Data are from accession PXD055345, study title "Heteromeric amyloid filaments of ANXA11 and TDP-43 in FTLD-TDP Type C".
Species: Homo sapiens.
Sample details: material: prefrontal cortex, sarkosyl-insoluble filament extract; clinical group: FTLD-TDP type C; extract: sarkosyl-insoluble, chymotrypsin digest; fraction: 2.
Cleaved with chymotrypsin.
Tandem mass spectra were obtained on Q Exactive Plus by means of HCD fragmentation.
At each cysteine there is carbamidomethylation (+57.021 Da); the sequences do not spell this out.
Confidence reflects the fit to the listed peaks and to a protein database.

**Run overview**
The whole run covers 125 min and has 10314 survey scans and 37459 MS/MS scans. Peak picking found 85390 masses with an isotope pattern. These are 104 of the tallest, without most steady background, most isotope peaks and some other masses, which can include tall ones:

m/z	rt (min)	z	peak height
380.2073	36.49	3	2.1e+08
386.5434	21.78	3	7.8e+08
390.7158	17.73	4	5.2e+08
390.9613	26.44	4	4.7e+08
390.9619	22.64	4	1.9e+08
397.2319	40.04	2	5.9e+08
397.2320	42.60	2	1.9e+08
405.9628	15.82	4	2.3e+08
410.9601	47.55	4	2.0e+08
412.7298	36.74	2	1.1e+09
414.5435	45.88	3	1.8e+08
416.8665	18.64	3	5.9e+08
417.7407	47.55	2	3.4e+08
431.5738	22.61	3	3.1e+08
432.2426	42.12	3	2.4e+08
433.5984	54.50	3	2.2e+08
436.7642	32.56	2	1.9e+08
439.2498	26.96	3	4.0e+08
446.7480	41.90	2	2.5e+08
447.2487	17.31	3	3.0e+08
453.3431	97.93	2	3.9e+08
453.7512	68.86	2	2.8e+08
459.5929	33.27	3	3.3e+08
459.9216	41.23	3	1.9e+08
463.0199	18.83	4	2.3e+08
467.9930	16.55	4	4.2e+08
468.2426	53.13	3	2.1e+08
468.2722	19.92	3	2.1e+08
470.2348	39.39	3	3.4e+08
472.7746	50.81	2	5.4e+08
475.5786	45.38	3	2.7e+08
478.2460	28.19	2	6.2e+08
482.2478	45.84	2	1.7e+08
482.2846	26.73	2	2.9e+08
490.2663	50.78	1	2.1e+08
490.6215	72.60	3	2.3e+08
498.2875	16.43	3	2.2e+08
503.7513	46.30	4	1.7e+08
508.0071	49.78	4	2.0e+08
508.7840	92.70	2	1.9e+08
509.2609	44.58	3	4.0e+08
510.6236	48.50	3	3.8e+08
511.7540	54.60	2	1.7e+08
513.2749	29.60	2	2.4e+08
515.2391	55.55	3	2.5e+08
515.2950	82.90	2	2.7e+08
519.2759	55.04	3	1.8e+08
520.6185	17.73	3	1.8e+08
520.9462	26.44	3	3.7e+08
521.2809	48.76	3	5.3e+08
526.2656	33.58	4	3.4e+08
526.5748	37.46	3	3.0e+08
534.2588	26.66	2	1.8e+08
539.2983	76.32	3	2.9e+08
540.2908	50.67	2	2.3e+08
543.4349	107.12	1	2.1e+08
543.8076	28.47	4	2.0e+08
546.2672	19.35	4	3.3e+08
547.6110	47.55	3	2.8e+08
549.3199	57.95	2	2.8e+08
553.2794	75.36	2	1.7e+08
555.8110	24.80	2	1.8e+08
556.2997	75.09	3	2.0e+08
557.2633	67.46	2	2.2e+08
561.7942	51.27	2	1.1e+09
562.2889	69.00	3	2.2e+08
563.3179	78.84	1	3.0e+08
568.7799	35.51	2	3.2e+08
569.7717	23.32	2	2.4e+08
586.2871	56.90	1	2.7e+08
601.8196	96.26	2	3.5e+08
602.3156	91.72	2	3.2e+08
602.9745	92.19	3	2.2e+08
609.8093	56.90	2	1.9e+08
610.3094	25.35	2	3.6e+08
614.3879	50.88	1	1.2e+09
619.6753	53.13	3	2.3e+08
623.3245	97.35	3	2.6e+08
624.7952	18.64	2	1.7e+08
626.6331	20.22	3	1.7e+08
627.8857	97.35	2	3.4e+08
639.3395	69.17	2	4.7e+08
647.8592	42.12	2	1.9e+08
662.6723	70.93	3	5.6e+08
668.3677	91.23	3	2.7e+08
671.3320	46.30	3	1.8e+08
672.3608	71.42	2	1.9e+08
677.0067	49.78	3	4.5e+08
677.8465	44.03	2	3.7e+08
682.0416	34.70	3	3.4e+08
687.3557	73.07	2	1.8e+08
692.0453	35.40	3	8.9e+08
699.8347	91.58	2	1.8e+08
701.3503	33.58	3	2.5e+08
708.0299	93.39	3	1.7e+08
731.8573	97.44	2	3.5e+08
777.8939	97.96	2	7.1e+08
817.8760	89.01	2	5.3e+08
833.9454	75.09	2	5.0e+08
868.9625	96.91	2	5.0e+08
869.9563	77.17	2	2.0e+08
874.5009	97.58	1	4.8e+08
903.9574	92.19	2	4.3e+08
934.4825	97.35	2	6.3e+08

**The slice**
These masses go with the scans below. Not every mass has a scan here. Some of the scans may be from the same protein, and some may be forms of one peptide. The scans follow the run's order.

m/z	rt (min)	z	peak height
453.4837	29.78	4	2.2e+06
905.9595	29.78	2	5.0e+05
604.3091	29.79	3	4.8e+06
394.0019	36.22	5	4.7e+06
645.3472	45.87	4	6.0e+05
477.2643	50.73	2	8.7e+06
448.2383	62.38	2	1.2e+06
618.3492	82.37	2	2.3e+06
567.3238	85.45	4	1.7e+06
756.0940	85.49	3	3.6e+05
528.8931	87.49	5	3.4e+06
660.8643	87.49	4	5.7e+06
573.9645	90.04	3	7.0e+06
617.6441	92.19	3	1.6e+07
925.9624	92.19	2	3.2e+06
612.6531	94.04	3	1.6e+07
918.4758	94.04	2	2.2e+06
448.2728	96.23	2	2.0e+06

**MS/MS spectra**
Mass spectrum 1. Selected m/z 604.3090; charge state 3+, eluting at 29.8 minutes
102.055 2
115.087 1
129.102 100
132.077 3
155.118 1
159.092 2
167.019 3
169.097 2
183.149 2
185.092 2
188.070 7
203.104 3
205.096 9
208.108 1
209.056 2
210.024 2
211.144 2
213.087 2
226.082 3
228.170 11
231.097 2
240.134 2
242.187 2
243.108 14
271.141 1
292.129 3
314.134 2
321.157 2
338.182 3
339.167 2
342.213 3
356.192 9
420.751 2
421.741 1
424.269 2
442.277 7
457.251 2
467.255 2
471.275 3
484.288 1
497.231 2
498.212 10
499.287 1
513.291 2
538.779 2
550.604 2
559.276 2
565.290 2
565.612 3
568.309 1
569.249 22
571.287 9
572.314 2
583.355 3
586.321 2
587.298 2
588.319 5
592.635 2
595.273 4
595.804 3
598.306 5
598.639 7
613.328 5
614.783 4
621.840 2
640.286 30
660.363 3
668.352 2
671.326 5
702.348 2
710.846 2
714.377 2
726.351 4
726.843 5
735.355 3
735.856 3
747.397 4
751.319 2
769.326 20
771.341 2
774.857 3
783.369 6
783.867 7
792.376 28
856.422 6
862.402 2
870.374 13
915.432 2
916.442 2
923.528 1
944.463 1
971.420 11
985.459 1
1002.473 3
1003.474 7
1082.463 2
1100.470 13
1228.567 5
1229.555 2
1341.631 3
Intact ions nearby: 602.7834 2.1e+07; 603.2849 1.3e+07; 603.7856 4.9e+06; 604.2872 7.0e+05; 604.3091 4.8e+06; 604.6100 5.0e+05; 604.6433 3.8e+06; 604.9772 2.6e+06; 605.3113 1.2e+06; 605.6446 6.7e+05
Fragment annotation:
- y5, 640.286
- y13^2+, 792.376
- y4, 569.249
- y6, 769.326
- NQ internal, 243.108
- y9, 1100.470
- y7, 870.374
- b2, 228.170
- y8, 971.420
- y3, 498.212
- NQL internal, 356.192
- y14^3+, 571.287
- y13-NH3^2+, 783.867
- precursor-NH3^3+, 598.639
- y13-H2O^2+, 783.369
- y14^2+, 856.422
- y11^2+, 671.326
- precursor-H2O^3+, 598.306
- y10, 1228.567
- b11-NH3^2+, 613.328
- y12-NH3^2+, 726.843
- y12-H2O^2+, 726.351
- y10^2+, 614.783
- y2, 338.182
- TT internal, 203.104
- y11, 1341.631
- b8^2+, 471.275
- y12^2+ 13C, 735.856
- b5, 583.355
- y12^2+, 735.355
- b3, 342.213
- LK internal, 242.187
- E immonium, 102.055
- y6-H2O, 751.319
- ET-H2O internal, 213.087
- ET internal, 231.097
- TT-H2O internal, 185.092
- b7^2+, 420.751
- b10^2+, 586.321
- y9-H2O, 1082.463
- b2-NH3, 211.144
- y2-NH3, 321.157
- b11^2+, 621.840
- KNQL internal, 484.288
- b8-H2O, 923.528
- QLKE internal, 499.287
Top candidate: VKNQLKETTEAACRY
Certainty: 0.99

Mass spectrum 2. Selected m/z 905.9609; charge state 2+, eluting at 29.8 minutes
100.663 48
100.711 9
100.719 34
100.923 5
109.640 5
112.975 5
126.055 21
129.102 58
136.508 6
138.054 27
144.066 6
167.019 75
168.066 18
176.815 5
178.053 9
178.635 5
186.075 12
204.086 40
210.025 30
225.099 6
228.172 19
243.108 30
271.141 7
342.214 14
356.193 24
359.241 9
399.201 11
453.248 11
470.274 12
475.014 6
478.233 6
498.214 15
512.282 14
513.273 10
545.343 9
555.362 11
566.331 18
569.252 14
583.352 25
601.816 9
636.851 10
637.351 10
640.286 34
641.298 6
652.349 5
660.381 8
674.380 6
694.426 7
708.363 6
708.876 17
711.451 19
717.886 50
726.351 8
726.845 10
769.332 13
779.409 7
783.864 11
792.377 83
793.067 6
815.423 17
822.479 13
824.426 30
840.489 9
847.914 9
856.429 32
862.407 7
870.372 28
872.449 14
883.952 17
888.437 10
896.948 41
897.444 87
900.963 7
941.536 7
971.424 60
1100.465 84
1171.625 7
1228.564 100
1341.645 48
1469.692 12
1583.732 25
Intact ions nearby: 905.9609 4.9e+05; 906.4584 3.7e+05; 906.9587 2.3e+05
The same neutral mass as scan 1, at another charge and at about the same time. The peaks in common include that scan's y6, y7, y8, y9, y10, y11, y13^2+ and y14^2+.
Fragment annotation:
- y10, 1228.564
- precursor-NH3^2+, 897.444
- y9, 1100.465
- y13^2+, 792.377
- y8, 971.424
- y11, 1341.645
- precursor-H2O^2+, 896.948
- y5, 640.286
- y14^2+, 856.429
- NQ internal, 243.108
- y7, 870.372
- y13, 1583.732
- b5, 583.352
- NQL internal, 356.193
- b2, 228.172
- b6, 711.451
- b5-NH3, 566.331
- b14^2+, 815.423
- y3, 498.214
- b3, 342.214
- y4, 569.252
- y6, 769.332
- b7-H2O, 822.479
- y12, 1469.692
- b4, 470.274
- b4-NH3, 453.248
- y13-NH3^2+, 783.864
- a5, 555.362
- y12-NH3^2+, 726.845
- y14-NH3^2+, 847.914
- b7, 840.489
- y12-H2O^2+, 726.351
- b10, 1171.625
- b8, 941.536
- b6-NH3, 694.426
Top candidate: VKNQLKETTEAACRY
Certainty: 0.99

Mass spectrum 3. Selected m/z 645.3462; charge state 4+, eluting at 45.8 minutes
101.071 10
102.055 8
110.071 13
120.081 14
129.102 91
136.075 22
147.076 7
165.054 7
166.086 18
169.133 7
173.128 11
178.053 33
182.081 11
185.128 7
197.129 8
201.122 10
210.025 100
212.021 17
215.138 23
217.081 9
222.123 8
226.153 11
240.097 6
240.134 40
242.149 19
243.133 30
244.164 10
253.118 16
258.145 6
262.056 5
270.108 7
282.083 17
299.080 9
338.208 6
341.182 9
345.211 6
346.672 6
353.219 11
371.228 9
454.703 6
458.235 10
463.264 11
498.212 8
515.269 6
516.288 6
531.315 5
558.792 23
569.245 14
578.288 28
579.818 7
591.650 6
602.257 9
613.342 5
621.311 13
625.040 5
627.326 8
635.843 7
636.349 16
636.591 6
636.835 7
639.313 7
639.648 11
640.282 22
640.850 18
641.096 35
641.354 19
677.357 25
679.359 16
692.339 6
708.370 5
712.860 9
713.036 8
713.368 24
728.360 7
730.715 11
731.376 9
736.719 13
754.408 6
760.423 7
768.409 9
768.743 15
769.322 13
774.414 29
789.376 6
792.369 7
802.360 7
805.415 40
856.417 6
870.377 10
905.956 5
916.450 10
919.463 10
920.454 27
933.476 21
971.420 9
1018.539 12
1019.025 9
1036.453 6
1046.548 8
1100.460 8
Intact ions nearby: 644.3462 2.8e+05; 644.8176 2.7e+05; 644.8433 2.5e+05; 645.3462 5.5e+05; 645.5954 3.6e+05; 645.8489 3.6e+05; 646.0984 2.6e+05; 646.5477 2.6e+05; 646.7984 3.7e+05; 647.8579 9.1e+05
Against scan 2, the neutral mass is about 767.45 Da heavier. The peaks in common include that scan's y4, y5, y6, y7, y8, y9, y13^2+ and y14^2+.
Fragment annotation:
- b2-H2O, 240.134
- precursor-NH3^4+, 641.096
- y20^3+, 774.414
- Y immonium, 136.075
- y5, 640.282
- precursor-H2O^4+, 640.850
- y17^3+, 679.359
- y4, 569.245
- y19^3+, 736.719
- y6, 769.322
- y17^2+, 1018.539
- b3-H2O, 353.219
- y1, 182.081
- Q immonium, 101.071
- y7, 870.377
- b3, 371.228
- y8, 971.420
- y18^3+, 713.036
- y9, 1100.460
- y3, 498.212
- a1, 102.055
- y13^2+, 792.369
- y14^2+, 856.417
- b2, 258.145
- y15^2+, 905.956
Top candidate: EKIATPKVKNQLKETTEAACRY
Certainty: 0.99

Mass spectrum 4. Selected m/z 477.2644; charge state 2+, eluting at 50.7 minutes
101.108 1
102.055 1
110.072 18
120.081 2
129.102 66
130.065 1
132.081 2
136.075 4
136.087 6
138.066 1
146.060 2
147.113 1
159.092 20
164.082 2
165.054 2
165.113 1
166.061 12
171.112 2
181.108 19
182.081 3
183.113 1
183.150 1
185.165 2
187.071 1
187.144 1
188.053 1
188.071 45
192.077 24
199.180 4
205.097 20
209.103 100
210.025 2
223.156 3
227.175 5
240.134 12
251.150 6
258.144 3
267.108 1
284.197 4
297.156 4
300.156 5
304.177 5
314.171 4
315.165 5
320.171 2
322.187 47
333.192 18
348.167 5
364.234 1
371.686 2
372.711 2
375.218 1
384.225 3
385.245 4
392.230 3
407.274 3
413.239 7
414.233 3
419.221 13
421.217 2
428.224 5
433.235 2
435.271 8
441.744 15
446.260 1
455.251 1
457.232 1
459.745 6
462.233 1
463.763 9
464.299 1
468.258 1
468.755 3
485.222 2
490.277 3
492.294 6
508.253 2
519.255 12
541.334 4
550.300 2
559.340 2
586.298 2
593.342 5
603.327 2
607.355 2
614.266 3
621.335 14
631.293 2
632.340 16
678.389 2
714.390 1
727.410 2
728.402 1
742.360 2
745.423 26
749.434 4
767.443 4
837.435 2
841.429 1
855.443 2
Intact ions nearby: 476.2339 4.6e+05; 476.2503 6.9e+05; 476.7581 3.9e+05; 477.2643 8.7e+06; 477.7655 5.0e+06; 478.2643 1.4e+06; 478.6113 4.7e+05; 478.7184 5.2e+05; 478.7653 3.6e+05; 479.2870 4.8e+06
Fragment annotation:
- b2, 209.103
- b3, 322.187
- y6, 745.423
- W immonium, 159.092
- y1, 205.097
- a2, 181.108
- y2, 333.192
- H immonium, 110.072
- y5, 632.340
- y7^2+, 441.744
- b6, 621.335
- EK-H2O internal, 240.134
- y4, 519.255
- b4, 435.271
- LLGE internal, 413.239
- HL internal, 251.150
- b5, 492.294
- GEK internal, 315.165
- a6, 593.342
- b3-H2O, 304.177
- LL internal, 227.175
- LGE internal, 300.156
- GEK-H2O internal, 297.156
- LLG internal, 284.197
- LL-CO internal, 199.180
- b7, 749.434
- EK internal, 258.144
- HL-CO internal, 223.156
- a4, 407.274
- precursor-NH3^2+, 468.755
- y6-H2O, 727.410
- y7-NH3^2+, 433.235
- b6-H2O, 603.327
- LG internal, 171.112
- GE internal, 187.071
- HLL internal, 364.234
- y3, 462.233
- a5, 464.299
- y6-NH3, 728.402
- precursor-H2O^2+, 468.258
- b7^2+, 375.218
- K immonium, 101.108
- E immonium, 102.055
Top candidate: AHLLGEKW
Certainty: 0.99

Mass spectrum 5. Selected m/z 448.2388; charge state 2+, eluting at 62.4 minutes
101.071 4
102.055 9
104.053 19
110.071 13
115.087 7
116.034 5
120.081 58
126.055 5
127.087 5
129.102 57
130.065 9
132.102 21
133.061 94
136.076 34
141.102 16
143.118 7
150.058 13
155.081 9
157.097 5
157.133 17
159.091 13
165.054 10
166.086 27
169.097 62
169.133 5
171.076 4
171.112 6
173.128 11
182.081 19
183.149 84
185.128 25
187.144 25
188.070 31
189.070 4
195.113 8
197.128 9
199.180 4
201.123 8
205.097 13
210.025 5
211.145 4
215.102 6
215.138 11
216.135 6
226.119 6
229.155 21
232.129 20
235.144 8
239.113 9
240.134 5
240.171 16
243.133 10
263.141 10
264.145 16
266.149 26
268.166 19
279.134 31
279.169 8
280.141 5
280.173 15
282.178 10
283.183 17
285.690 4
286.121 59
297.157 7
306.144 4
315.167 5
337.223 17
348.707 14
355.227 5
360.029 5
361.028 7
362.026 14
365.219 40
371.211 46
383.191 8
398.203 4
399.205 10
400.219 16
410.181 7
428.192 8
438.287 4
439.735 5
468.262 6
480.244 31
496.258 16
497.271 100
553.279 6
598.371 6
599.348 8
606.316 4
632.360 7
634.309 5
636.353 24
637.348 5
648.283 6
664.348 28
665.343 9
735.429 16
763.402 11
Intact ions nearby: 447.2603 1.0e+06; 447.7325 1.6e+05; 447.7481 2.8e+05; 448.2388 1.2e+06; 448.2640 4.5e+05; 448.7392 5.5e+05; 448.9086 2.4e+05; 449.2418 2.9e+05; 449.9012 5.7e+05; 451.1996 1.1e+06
Fragment annotation:
- y5, 497.271
- y1, 133.061
- b3, 286.121
- a4, 371.211
- GPIP internal, 365.219
- y5-NH3, 480.244
- b7, 664.348
- PPA internal, 266.149
- a7, 636.353
- y2, 232.129
- M immonium, 104.053
- GPI internal, 268.166
- y4, 400.219
- b5, 496.258
- b4, 399.205
- y4-NH3, 383.191
- y2-NH3, 215.102
- a5, 468.262
- y1-NH3, 116.034
- b2, 189.070
Top candidate: MGPIPPAVN
Certainty: 0.99

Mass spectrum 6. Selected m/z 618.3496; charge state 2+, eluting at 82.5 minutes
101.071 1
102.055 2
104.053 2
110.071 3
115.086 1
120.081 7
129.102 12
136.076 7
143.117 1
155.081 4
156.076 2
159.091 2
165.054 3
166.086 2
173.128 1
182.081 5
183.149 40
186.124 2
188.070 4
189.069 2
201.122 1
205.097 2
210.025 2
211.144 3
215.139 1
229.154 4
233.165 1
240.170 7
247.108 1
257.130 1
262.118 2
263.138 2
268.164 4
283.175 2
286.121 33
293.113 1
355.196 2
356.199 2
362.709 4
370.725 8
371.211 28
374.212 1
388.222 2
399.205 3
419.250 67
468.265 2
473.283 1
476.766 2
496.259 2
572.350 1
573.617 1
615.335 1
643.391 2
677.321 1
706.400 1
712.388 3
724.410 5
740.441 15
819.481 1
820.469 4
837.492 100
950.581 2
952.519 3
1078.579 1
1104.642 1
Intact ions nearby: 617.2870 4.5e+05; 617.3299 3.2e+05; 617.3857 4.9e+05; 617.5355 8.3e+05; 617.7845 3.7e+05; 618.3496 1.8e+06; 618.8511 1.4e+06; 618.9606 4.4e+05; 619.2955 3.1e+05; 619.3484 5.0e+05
Compared with scan 5, the neutral mass is about 340.22 Da heavier. Shared peaks include scan 5's b2, b3, b4 and b5. Shifted by that mass: scan 5's y1 to 473.283 (y4 here), y2 to 572.350 (y5 here), y4 to 740.441 (y7 here), y5 to 837.492 (y8 here).
Fragment annotation:
- y8, 837.492
- y8^2+, 419.250
- PI-CO internal, 183.149
- b3, 286.121
- a4, 371.211
- y7, 740.441
- y7^2+, 370.725
- y8-NH3, 820.469
- GP internal, 155.081
- GPI internal, 268.164
- b4, 399.205
- PI internal, 211.144
- y6, 643.391
- y9, 950.581
- b2, 189.069
- a5, 468.265
- M immonium, 104.053
- b5, 496.259
- y5, 572.350
- y4, 473.283
- y11, 1104.642
Top candidate: MGPIPPAVNARL
Certainty: 0.99

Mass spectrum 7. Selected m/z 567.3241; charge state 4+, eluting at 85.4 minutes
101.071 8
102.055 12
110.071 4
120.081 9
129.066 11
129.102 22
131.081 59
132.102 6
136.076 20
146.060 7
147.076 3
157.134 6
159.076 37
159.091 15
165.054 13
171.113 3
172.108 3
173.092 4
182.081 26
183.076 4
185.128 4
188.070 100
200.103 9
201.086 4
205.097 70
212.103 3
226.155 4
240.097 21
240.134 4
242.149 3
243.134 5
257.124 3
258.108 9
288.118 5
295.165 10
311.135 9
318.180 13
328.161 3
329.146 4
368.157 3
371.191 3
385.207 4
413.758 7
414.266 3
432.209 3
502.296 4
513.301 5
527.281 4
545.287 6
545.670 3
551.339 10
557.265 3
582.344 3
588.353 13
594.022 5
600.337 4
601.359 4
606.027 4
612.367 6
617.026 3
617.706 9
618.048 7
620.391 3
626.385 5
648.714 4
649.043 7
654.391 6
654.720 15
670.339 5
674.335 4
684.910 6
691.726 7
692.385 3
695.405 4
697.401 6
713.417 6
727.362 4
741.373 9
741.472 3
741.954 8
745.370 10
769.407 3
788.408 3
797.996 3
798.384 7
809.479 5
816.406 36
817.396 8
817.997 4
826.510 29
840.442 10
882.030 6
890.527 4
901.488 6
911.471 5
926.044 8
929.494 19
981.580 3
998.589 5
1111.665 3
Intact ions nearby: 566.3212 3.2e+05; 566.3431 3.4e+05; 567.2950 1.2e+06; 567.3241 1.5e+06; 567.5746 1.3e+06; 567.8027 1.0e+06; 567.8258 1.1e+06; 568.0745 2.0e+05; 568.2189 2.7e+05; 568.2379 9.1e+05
Fragment annotation:
- a2, 131.081
- b2, 159.076
- y7, 826.510
- E immonium, 102.055
- y15^3+, 551.339
- AEQ-H2O internal, 311.135
- y17^3+, 617.706
- Q immonium, 101.071
- y17^2+, 926.044
- y7^2+, 413.758
- y16-NH3^2+, 882.030
- y12^2+, 684.910
- y1, 132.102
- y9, 998.589
- b3, 288.118
- y2-NH3, 243.134
- y7-NH3, 809.479
- y16^3+, 594.022
- y16^2+, 890.527
- y15-NH3^2+, 817.997
- y4, 502.296
- y5, 601.359
- AEQ internal, 329.146
- y10, 1111.665
- y9-NH3, 981.580
- y11^2+, 620.391
- AQG internal, 257.124
- y2-H2O, 242.149
- y14^2+, 797.996
- QAQ internal, 328.161
- b15^2+, 769.407
- KIAT internal, 414.266
Top candidate: SAEQAQGLLEKIATPKVKNQL
Certainty: 0.99

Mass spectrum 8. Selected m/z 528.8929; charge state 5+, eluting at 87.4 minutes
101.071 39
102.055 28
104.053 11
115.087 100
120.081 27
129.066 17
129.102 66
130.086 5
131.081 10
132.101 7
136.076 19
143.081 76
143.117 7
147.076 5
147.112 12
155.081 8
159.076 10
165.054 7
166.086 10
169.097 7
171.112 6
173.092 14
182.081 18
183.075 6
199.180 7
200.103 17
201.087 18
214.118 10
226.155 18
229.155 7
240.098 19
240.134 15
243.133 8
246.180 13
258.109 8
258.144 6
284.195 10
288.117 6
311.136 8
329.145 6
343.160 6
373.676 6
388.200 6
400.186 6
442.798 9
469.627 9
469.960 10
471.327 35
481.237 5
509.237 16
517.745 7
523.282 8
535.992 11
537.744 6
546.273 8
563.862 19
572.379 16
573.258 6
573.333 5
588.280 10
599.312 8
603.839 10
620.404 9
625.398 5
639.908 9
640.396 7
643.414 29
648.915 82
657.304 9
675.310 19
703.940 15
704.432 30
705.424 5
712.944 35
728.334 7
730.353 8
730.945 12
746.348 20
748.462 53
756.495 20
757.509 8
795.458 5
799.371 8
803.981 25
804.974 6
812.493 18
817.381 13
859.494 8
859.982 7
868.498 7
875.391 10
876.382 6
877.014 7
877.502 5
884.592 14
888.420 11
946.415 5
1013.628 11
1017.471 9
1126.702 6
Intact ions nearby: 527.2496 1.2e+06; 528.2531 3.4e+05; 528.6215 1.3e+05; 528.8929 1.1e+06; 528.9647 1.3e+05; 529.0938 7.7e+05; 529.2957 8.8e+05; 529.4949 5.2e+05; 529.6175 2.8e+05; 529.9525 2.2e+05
Fragment annotation:
- a2, 115.087
- y12^2+, 648.915
- b2, 143.081
- y1-H2O, 129.102
- y14^2+, 748.462
- Q immonium, 101.071
- y4, 471.327
- y13^2+, 712.944
- y13-NH3^2+, 704.432
- y6, 643.414
- E immonium, 102.055
- y15-NH3^2+, 803.981
- y7, 756.495
- y10^2+, 563.862
- EQ-H2O internal, 240.098
- PK internal, 226.155
- y15^2+, 812.493
- AE internal, 201.087
- AG internal, 129.066
- QA internal, 200.103
- b11^2+, 509.237
- y5, 572.379
- EK-H2O internal, 240.134
- y13-H2O^2+, 703.940
- AT internal, 173.092
- y8, 884.592
- b9, 817.381
- y2, 246.180
- y1, 147.112
- y9, 1013.628
- M immonium, 104.053
- b10, 888.420
- SA-CO internal, 131.081
- SA internal, 159.076
- b3, 214.118
- GLL internal, 284.195
- y12-H2O^2+, 639.908
- y8^2+, 442.798
- y11^2+, 620.404
- b11, 1017.471
- b8, 730.353
- LE internal, 243.133
- EQ internal, 258.109
- b7, 599.312
- AEQ-H2O internal, 311.136
- AT-H2O internal, 155.081
- b9-H2O, 799.371
- y2-NH3, 229.155
- y16^2+, 877.014
- GL-CO internal, 143.117
- y12-NH3^2+, 640.396
- y16-NH3^2+, 868.498
- GL internal, 171.112
- b9-H2O^2+, 400.186
- KAGM internal, 388.200
- AEQ internal, 329.145
- SAE internal, 288.117
- EK internal, 258.144
- AE-H2O internal, 183.075
- b4, 343.160
- b12^2+, 573.258
- y1-NH3, 130.086
- y6-H2O, 625.398
Top candidate: AAAEKAGMSAEQAQGLLEKIATPKVK
Certainty: 0.99

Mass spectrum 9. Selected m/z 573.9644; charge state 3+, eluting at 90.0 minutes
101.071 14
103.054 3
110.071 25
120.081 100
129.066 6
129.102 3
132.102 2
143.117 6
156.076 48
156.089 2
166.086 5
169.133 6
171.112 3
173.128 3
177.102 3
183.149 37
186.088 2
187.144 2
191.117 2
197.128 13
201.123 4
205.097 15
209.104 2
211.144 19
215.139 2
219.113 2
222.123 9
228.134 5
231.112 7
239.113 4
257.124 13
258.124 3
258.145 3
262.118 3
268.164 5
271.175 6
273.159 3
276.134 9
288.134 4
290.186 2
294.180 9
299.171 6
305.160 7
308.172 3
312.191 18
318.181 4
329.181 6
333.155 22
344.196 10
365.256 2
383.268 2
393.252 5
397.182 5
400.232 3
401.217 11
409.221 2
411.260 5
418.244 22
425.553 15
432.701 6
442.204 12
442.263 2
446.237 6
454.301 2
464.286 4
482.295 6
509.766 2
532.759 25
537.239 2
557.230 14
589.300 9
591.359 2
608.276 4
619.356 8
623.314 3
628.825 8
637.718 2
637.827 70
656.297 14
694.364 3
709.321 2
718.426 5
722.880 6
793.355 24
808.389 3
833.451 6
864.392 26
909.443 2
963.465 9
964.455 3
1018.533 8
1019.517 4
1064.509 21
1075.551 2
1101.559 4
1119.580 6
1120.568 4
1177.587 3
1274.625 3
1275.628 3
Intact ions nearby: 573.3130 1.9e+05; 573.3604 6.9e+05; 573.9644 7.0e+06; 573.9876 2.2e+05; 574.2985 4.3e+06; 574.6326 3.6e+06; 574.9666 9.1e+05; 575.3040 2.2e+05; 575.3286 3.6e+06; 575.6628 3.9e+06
Fragment annotation:
- F immonium, 120.081
- y12^2+, 637.827
- y1, 156.076
- LP-CO internal, 183.149
- y8, 864.392
- y10^2+, 532.759
- H immonium, 110.071
- y7, 793.355
- b4, 333.155
- a5, 418.244
- y10, 1064.509
- LP internal, 211.144
- PIT internal, 312.191
- FG internal, 205.097
- y5, 557.230
- a2, 101.071
- y6, 656.297
- y2, 257.124
- IT-H2O internal, 197.128
- y4, 442.204
- y9, 963.465
- PIT-H2O internal, 294.180
- y11^2+, 589.300
- b3, 276.134
- y12-H2O^2+, 628.825
- PITVAH internal, 619.356
- a4, 305.160
- y8^2+, 432.701
- PITVA internal, 482.295
- b2, 129.066
- y14^2+, 722.880
- b5, 446.237
- GL-CO internal, 143.117
- PITV internal, 411.260
- y7^2+, 397.182
- GLP internal, 268.164
- y2-H2O, 239.113
- TV internal, 201.123
- FGL internal, 318.181
- GL internal, 171.112
- FG-CO internal, 177.102
- TV-CO internal, 173.128
- y13^2+, 694.364
- b3-H2O, 258.124
- y11, 1177.587
- VAH internal, 308.172
- AH internal, 209.104
- TVAH internal, 409.221
- AF-CO internal, 191.117
- IT-CO internal, 187.144
- AF internal, 219.113
- GQ internal, 186.088
- IT internal, 215.139
Top candidate: GAFGLPITVAHVDGQTH
Certainty: 0.99

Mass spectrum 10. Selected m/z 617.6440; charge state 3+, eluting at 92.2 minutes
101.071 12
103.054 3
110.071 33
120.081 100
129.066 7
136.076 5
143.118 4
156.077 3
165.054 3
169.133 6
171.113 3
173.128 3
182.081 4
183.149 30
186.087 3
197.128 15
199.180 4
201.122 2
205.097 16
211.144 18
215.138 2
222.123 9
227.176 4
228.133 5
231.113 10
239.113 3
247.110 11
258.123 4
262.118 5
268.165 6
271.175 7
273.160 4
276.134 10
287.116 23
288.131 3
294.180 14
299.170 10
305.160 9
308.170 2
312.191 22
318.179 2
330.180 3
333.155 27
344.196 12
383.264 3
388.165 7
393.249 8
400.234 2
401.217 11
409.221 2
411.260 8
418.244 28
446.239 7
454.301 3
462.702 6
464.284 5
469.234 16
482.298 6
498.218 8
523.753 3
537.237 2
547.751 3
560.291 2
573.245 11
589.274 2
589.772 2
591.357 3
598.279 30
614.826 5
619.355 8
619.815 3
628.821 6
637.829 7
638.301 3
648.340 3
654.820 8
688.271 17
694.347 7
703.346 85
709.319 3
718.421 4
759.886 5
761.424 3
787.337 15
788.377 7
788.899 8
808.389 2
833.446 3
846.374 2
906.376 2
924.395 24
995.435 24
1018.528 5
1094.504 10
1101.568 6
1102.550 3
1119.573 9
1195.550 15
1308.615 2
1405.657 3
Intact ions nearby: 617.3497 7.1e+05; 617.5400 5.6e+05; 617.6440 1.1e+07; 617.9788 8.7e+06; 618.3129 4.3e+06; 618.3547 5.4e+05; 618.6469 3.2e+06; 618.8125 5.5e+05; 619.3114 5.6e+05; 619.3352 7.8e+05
Compared with scan 9, the neutral mass is about 131.04 Da heavier. Shared peaks include scan 9's b2, b3, b4 and b5. Shifted by that mass: that scan's y1 to 287.116 (y2 here), y2 to 388.165 (y3 here), y4 to 573.245 (y5 here), y5 to 688.271 (y6 here), y6 to 787.337 (y7 here).
Fragment annotation:
- F immonium, 120.081
- y13^2+, 703.346
- H immonium, 110.071
- LP-CO internal, 183.149
- y11^2+, 598.279
- a5, 418.244
- b4, 333.155
- y8, 924.395
- y9, 995.435
- y2, 287.116
- PIT internal, 312.191
- LP internal, 211.144
- y6, 688.271
- FG internal, 205.097
- IT-H2O internal, 197.128
- y11, 1195.550
- y7, 787.337
- PIT-H2O internal, 294.180
- a2, 101.071
- y5, 573.245
- y10, 1094.504
- b3, 276.134
- a4, 305.160
- y12^2+, 654.820
- PITVAH internal, 619.355
- y9^2+, 498.218
- PITV internal, 411.260
- y3, 388.165
- b2, 129.066
- b5, 446.239
- y13-H2O^2+, 694.347
- y8^2+, 462.702
- GLP internal, 268.165
- PITVA internal, 482.298
- y14^2+, 759.886
- GL-CO internal, 143.118
- b3-H2O, 258.123
- TH internal, 239.113
- TV-CO internal, 173.128
- y10^2+, 547.751
- GL internal, 171.113
- GQ internal, 186.087
- FGL internal, 318.179
- TV internal, 201.122
- VAH internal, 308.170
- IT internal, 215.138
- y11-H2O^2+ 13C, 589.772
- y11-H2O^2+, 589.274
- TVAH internal, 409.221
Top candidate: GAFGLPITVAHVDGQTHM
Certainty: 0.99

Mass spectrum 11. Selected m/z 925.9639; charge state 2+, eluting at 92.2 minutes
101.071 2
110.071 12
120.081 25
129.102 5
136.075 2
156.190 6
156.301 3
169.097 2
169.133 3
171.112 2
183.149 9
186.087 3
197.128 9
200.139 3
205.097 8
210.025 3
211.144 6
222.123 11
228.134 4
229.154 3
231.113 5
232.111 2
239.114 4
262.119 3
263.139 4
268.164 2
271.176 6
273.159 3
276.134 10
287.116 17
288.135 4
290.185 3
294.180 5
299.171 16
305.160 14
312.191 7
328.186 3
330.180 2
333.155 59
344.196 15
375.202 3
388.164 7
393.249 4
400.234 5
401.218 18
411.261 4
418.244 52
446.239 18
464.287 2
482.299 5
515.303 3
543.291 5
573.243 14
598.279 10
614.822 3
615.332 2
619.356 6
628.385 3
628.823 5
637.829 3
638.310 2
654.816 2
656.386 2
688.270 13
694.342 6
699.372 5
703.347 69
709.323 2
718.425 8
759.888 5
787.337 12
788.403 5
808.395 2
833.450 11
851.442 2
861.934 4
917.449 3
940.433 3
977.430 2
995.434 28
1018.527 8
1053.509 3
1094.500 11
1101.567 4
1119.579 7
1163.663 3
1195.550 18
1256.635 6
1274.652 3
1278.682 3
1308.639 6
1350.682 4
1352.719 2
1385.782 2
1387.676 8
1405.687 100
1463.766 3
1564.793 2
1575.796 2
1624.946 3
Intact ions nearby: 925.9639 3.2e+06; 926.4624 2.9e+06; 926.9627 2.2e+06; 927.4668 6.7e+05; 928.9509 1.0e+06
The same neutral mass as scan 10, at another charge and at about the same time. Recurring here: scan 10's y7, y9, y10, y11, y11^2+, y12^2+, y13^2+ and y14^2+.
Fragment annotation:
- y13, 1405.687
- y13^2+, 703.347
- b4, 333.155
- a5, 418.244
- y9, 995.434
- F immonium, 120.081
- y11, 1195.550
- b5, 446.239
- y2, 287.116
- y5, 573.243
- a4, 305.160
- y6, 688.270
- H immonium, 110.071
- y7, 787.337
- y10, 1094.500
- b3, 276.134
- y11^2+, 598.279
- LP-CO internal, 183.149
- y13-H2O, 1387.676
- FG internal, 205.097
- PIT internal, 312.191
- y3, 388.164
- y13-H2O^2+, 694.342
- LP internal, 211.144
- PITVAH internal, 619.356
- y12, 1308.639
- y14^2+, 759.888
- b6, 543.291
- PITVA internal, 482.299
- PIT-H2O internal, 294.180
- y15^2+, 788.403
- PITV internal, 411.261
- y16^2+, 861.934
- TH internal, 239.114
- b13, 1278.682
- precursor-NH3^2+, 917.449
- GQ internal, 186.087
- b15, 1463.766
- b12, 1163.663
- b17^2+, 851.442
- y15, 1575.796
- GLP internal, 268.164
- y9-H2O, 977.430
- GL internal, 171.112
- y12^2+, 654.816
- a2, 101.071
Top candidate: GAFGLPITVAHVDGQTHM
Certainty: 0.99

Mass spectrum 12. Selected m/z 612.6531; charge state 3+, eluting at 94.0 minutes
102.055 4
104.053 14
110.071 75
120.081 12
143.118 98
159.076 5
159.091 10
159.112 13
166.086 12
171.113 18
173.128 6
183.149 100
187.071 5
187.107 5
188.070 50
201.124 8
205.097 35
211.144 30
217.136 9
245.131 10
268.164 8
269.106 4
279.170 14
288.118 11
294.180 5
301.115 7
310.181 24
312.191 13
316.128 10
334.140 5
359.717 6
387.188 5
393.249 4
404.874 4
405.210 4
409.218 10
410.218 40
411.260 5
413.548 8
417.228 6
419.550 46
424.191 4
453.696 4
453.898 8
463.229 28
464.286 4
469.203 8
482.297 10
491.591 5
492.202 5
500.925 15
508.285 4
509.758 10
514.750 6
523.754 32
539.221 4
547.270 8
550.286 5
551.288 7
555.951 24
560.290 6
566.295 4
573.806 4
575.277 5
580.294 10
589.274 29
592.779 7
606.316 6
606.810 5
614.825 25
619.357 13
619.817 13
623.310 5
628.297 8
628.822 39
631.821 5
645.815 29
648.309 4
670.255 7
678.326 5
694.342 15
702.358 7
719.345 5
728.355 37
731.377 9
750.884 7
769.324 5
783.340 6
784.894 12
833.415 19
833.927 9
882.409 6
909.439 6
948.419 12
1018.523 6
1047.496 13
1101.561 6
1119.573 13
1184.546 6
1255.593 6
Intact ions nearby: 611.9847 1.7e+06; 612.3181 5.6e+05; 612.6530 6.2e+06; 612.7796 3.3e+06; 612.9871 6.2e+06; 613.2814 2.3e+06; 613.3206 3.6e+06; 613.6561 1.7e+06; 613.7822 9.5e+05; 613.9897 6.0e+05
Fragment annotation:
- a2, 143.118
- H immonium, 110.071
- y3, 410.218
- y13^2+, 728.355
- y15^3+, 555.951
- y15^2+, 833.415
- b2, 171.113
- M immonium, 104.053
- y2, 279.170
- PITVAH internal, 619.357
- PIT internal, 312.191
- y9, 1047.496
- y14^2+, 784.894
- y8, 948.419
- y1, 166.086
- F immonium, 120.081
- b5, 482.297
- TVAH internal, 409.218
- y4, 547.270
- y11^2+, 628.297
- b3, 268.164
- y10^2+, 592.779
- DGQ internal, 301.115
- y10, 1184.546
- y11, 1255.593
- PITV internal, 411.260
- PIT-H2O internal, 294.180
- y13-H2O^2+, 719.345
- b5-H2O, 464.286
- GQTH internal, 424.191
- y5, 648.309
Top candidate: GLPITVAHVDGQTHMLF
Certainty: 0.99

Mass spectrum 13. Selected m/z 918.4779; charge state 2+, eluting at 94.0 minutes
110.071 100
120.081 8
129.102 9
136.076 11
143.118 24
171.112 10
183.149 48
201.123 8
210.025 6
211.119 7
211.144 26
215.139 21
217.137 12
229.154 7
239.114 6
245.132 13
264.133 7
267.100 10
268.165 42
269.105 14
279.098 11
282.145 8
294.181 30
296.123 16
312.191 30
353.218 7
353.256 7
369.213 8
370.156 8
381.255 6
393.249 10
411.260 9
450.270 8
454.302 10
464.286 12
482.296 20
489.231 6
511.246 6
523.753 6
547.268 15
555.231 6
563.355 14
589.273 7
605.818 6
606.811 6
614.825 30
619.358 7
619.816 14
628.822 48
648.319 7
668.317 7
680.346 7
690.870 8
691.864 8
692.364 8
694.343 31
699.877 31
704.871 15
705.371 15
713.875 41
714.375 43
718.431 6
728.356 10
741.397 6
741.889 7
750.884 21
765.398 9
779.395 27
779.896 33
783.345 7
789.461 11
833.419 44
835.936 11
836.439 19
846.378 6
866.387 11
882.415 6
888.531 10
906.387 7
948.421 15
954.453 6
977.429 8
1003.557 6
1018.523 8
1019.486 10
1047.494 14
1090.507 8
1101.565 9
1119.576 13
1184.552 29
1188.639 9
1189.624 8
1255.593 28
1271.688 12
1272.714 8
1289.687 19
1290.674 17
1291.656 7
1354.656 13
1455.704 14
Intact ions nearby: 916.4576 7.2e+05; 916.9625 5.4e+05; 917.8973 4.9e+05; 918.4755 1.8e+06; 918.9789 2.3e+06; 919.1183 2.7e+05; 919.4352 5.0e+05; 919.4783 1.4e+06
Same neutral mass as scan 12, at another charge and at about the same time. Recurring here: that scan's y4, y5, y8, y9, y10, y11, y13^2+ and y15^2+.
Fragment annotation:
- H immonium, 110.071
- LP-CO internal, 183.149
- y15^2+, 833.419
- b14^2+ 13C, 714.375
- b3, 268.165
- b14^2+, 713.875
- b15^2+ 13C, 779.896
- PIT internal, 312.191
- PIT-H2O internal, 294.181
- y10, 1184.552
- y11, 1255.593
- b15^2+, 779.395
- LP internal, 211.144
- a2, 143.118
- IT internal, 215.139
- b5, 482.296
- b16^2+ 13C, 836.439
- b13, 1289.687
- b14-H2O^2+ 13C, 705.371
- y4, 547.268
- b14-H2O^2+, 704.871
- y8, 948.421
- y13, 1455.704
- y9, 1047.494
- b6-H2O, 563.355
- HM internal, 269.105
- ML internal, 245.132
- y12, 1354.656
- ML-CO internal, 217.137
- b5-H2O, 464.286
- b16^2+, 835.936
- b8, 789.461
- b2, 171.112
- b9, 888.531
- a5, 454.302
- y13^2+, 728.356
- PITV internal, 411.260
- b12, 1188.639
- THM internal, 370.156
- F immonium, 120.081
- TV internal, 201.123
- PITVAH internal, 619.358
- y5, 648.319
- TH-CO internal, 211.119
- b10, 1003.557
- TH internal, 239.114
Top candidate: GLPITVAHVDGQTHMLF
Certainty: 0.99

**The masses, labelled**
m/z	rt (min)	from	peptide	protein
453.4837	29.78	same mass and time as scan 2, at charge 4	VKNQLKETTEAACRY	GSTK1
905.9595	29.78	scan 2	VKNQLKETTEAACRY	GSTK1
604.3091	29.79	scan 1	VKNQLKETTEAACRY	GSTK1
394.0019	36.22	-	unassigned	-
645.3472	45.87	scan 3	EKIATPKVKNQLKETTEAACRY	GSTK1
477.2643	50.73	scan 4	AHLLGEKW	GSTK1
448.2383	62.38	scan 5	MGPIPPAVN	GSTK1
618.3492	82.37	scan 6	MGPIPPAVNARL	GSTK1
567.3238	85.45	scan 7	SAEQAQGLLEKIATPKVKNQL	GSTK1
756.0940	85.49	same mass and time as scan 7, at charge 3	SAEQAQGLLEKIATPKVKNQL	GSTK1
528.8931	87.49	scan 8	AAAEKAGMSAEQAQGLLEKIATPKVK	GSTK1
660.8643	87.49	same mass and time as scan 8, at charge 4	AAAEKAGMSAEQAQGLLEKIATPKVK	GSTK1
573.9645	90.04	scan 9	GAFGLPITVAHVDGQTH	GSTK1
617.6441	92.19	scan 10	GAFGLPITVAHVDGQTHM	GSTK1
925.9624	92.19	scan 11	GAFGLPITVAHVDGQTHM	GSTK1
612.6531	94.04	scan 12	GLPITVAHVDGQTHMLF	GSTK1
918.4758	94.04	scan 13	GLPITVAHVDGQTHMLF	GSTK1
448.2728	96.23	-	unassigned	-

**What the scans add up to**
- Scans 1, 2, 3, 4, 5, 6, 7, 8, 9, 10, 11, 12 and 13: 10 peptides of Glutathione S-transferase kappa 1 (GSTK1, Q9Y2Q3). These scans cover residues 140-198 and 207-226 of its 226 residues.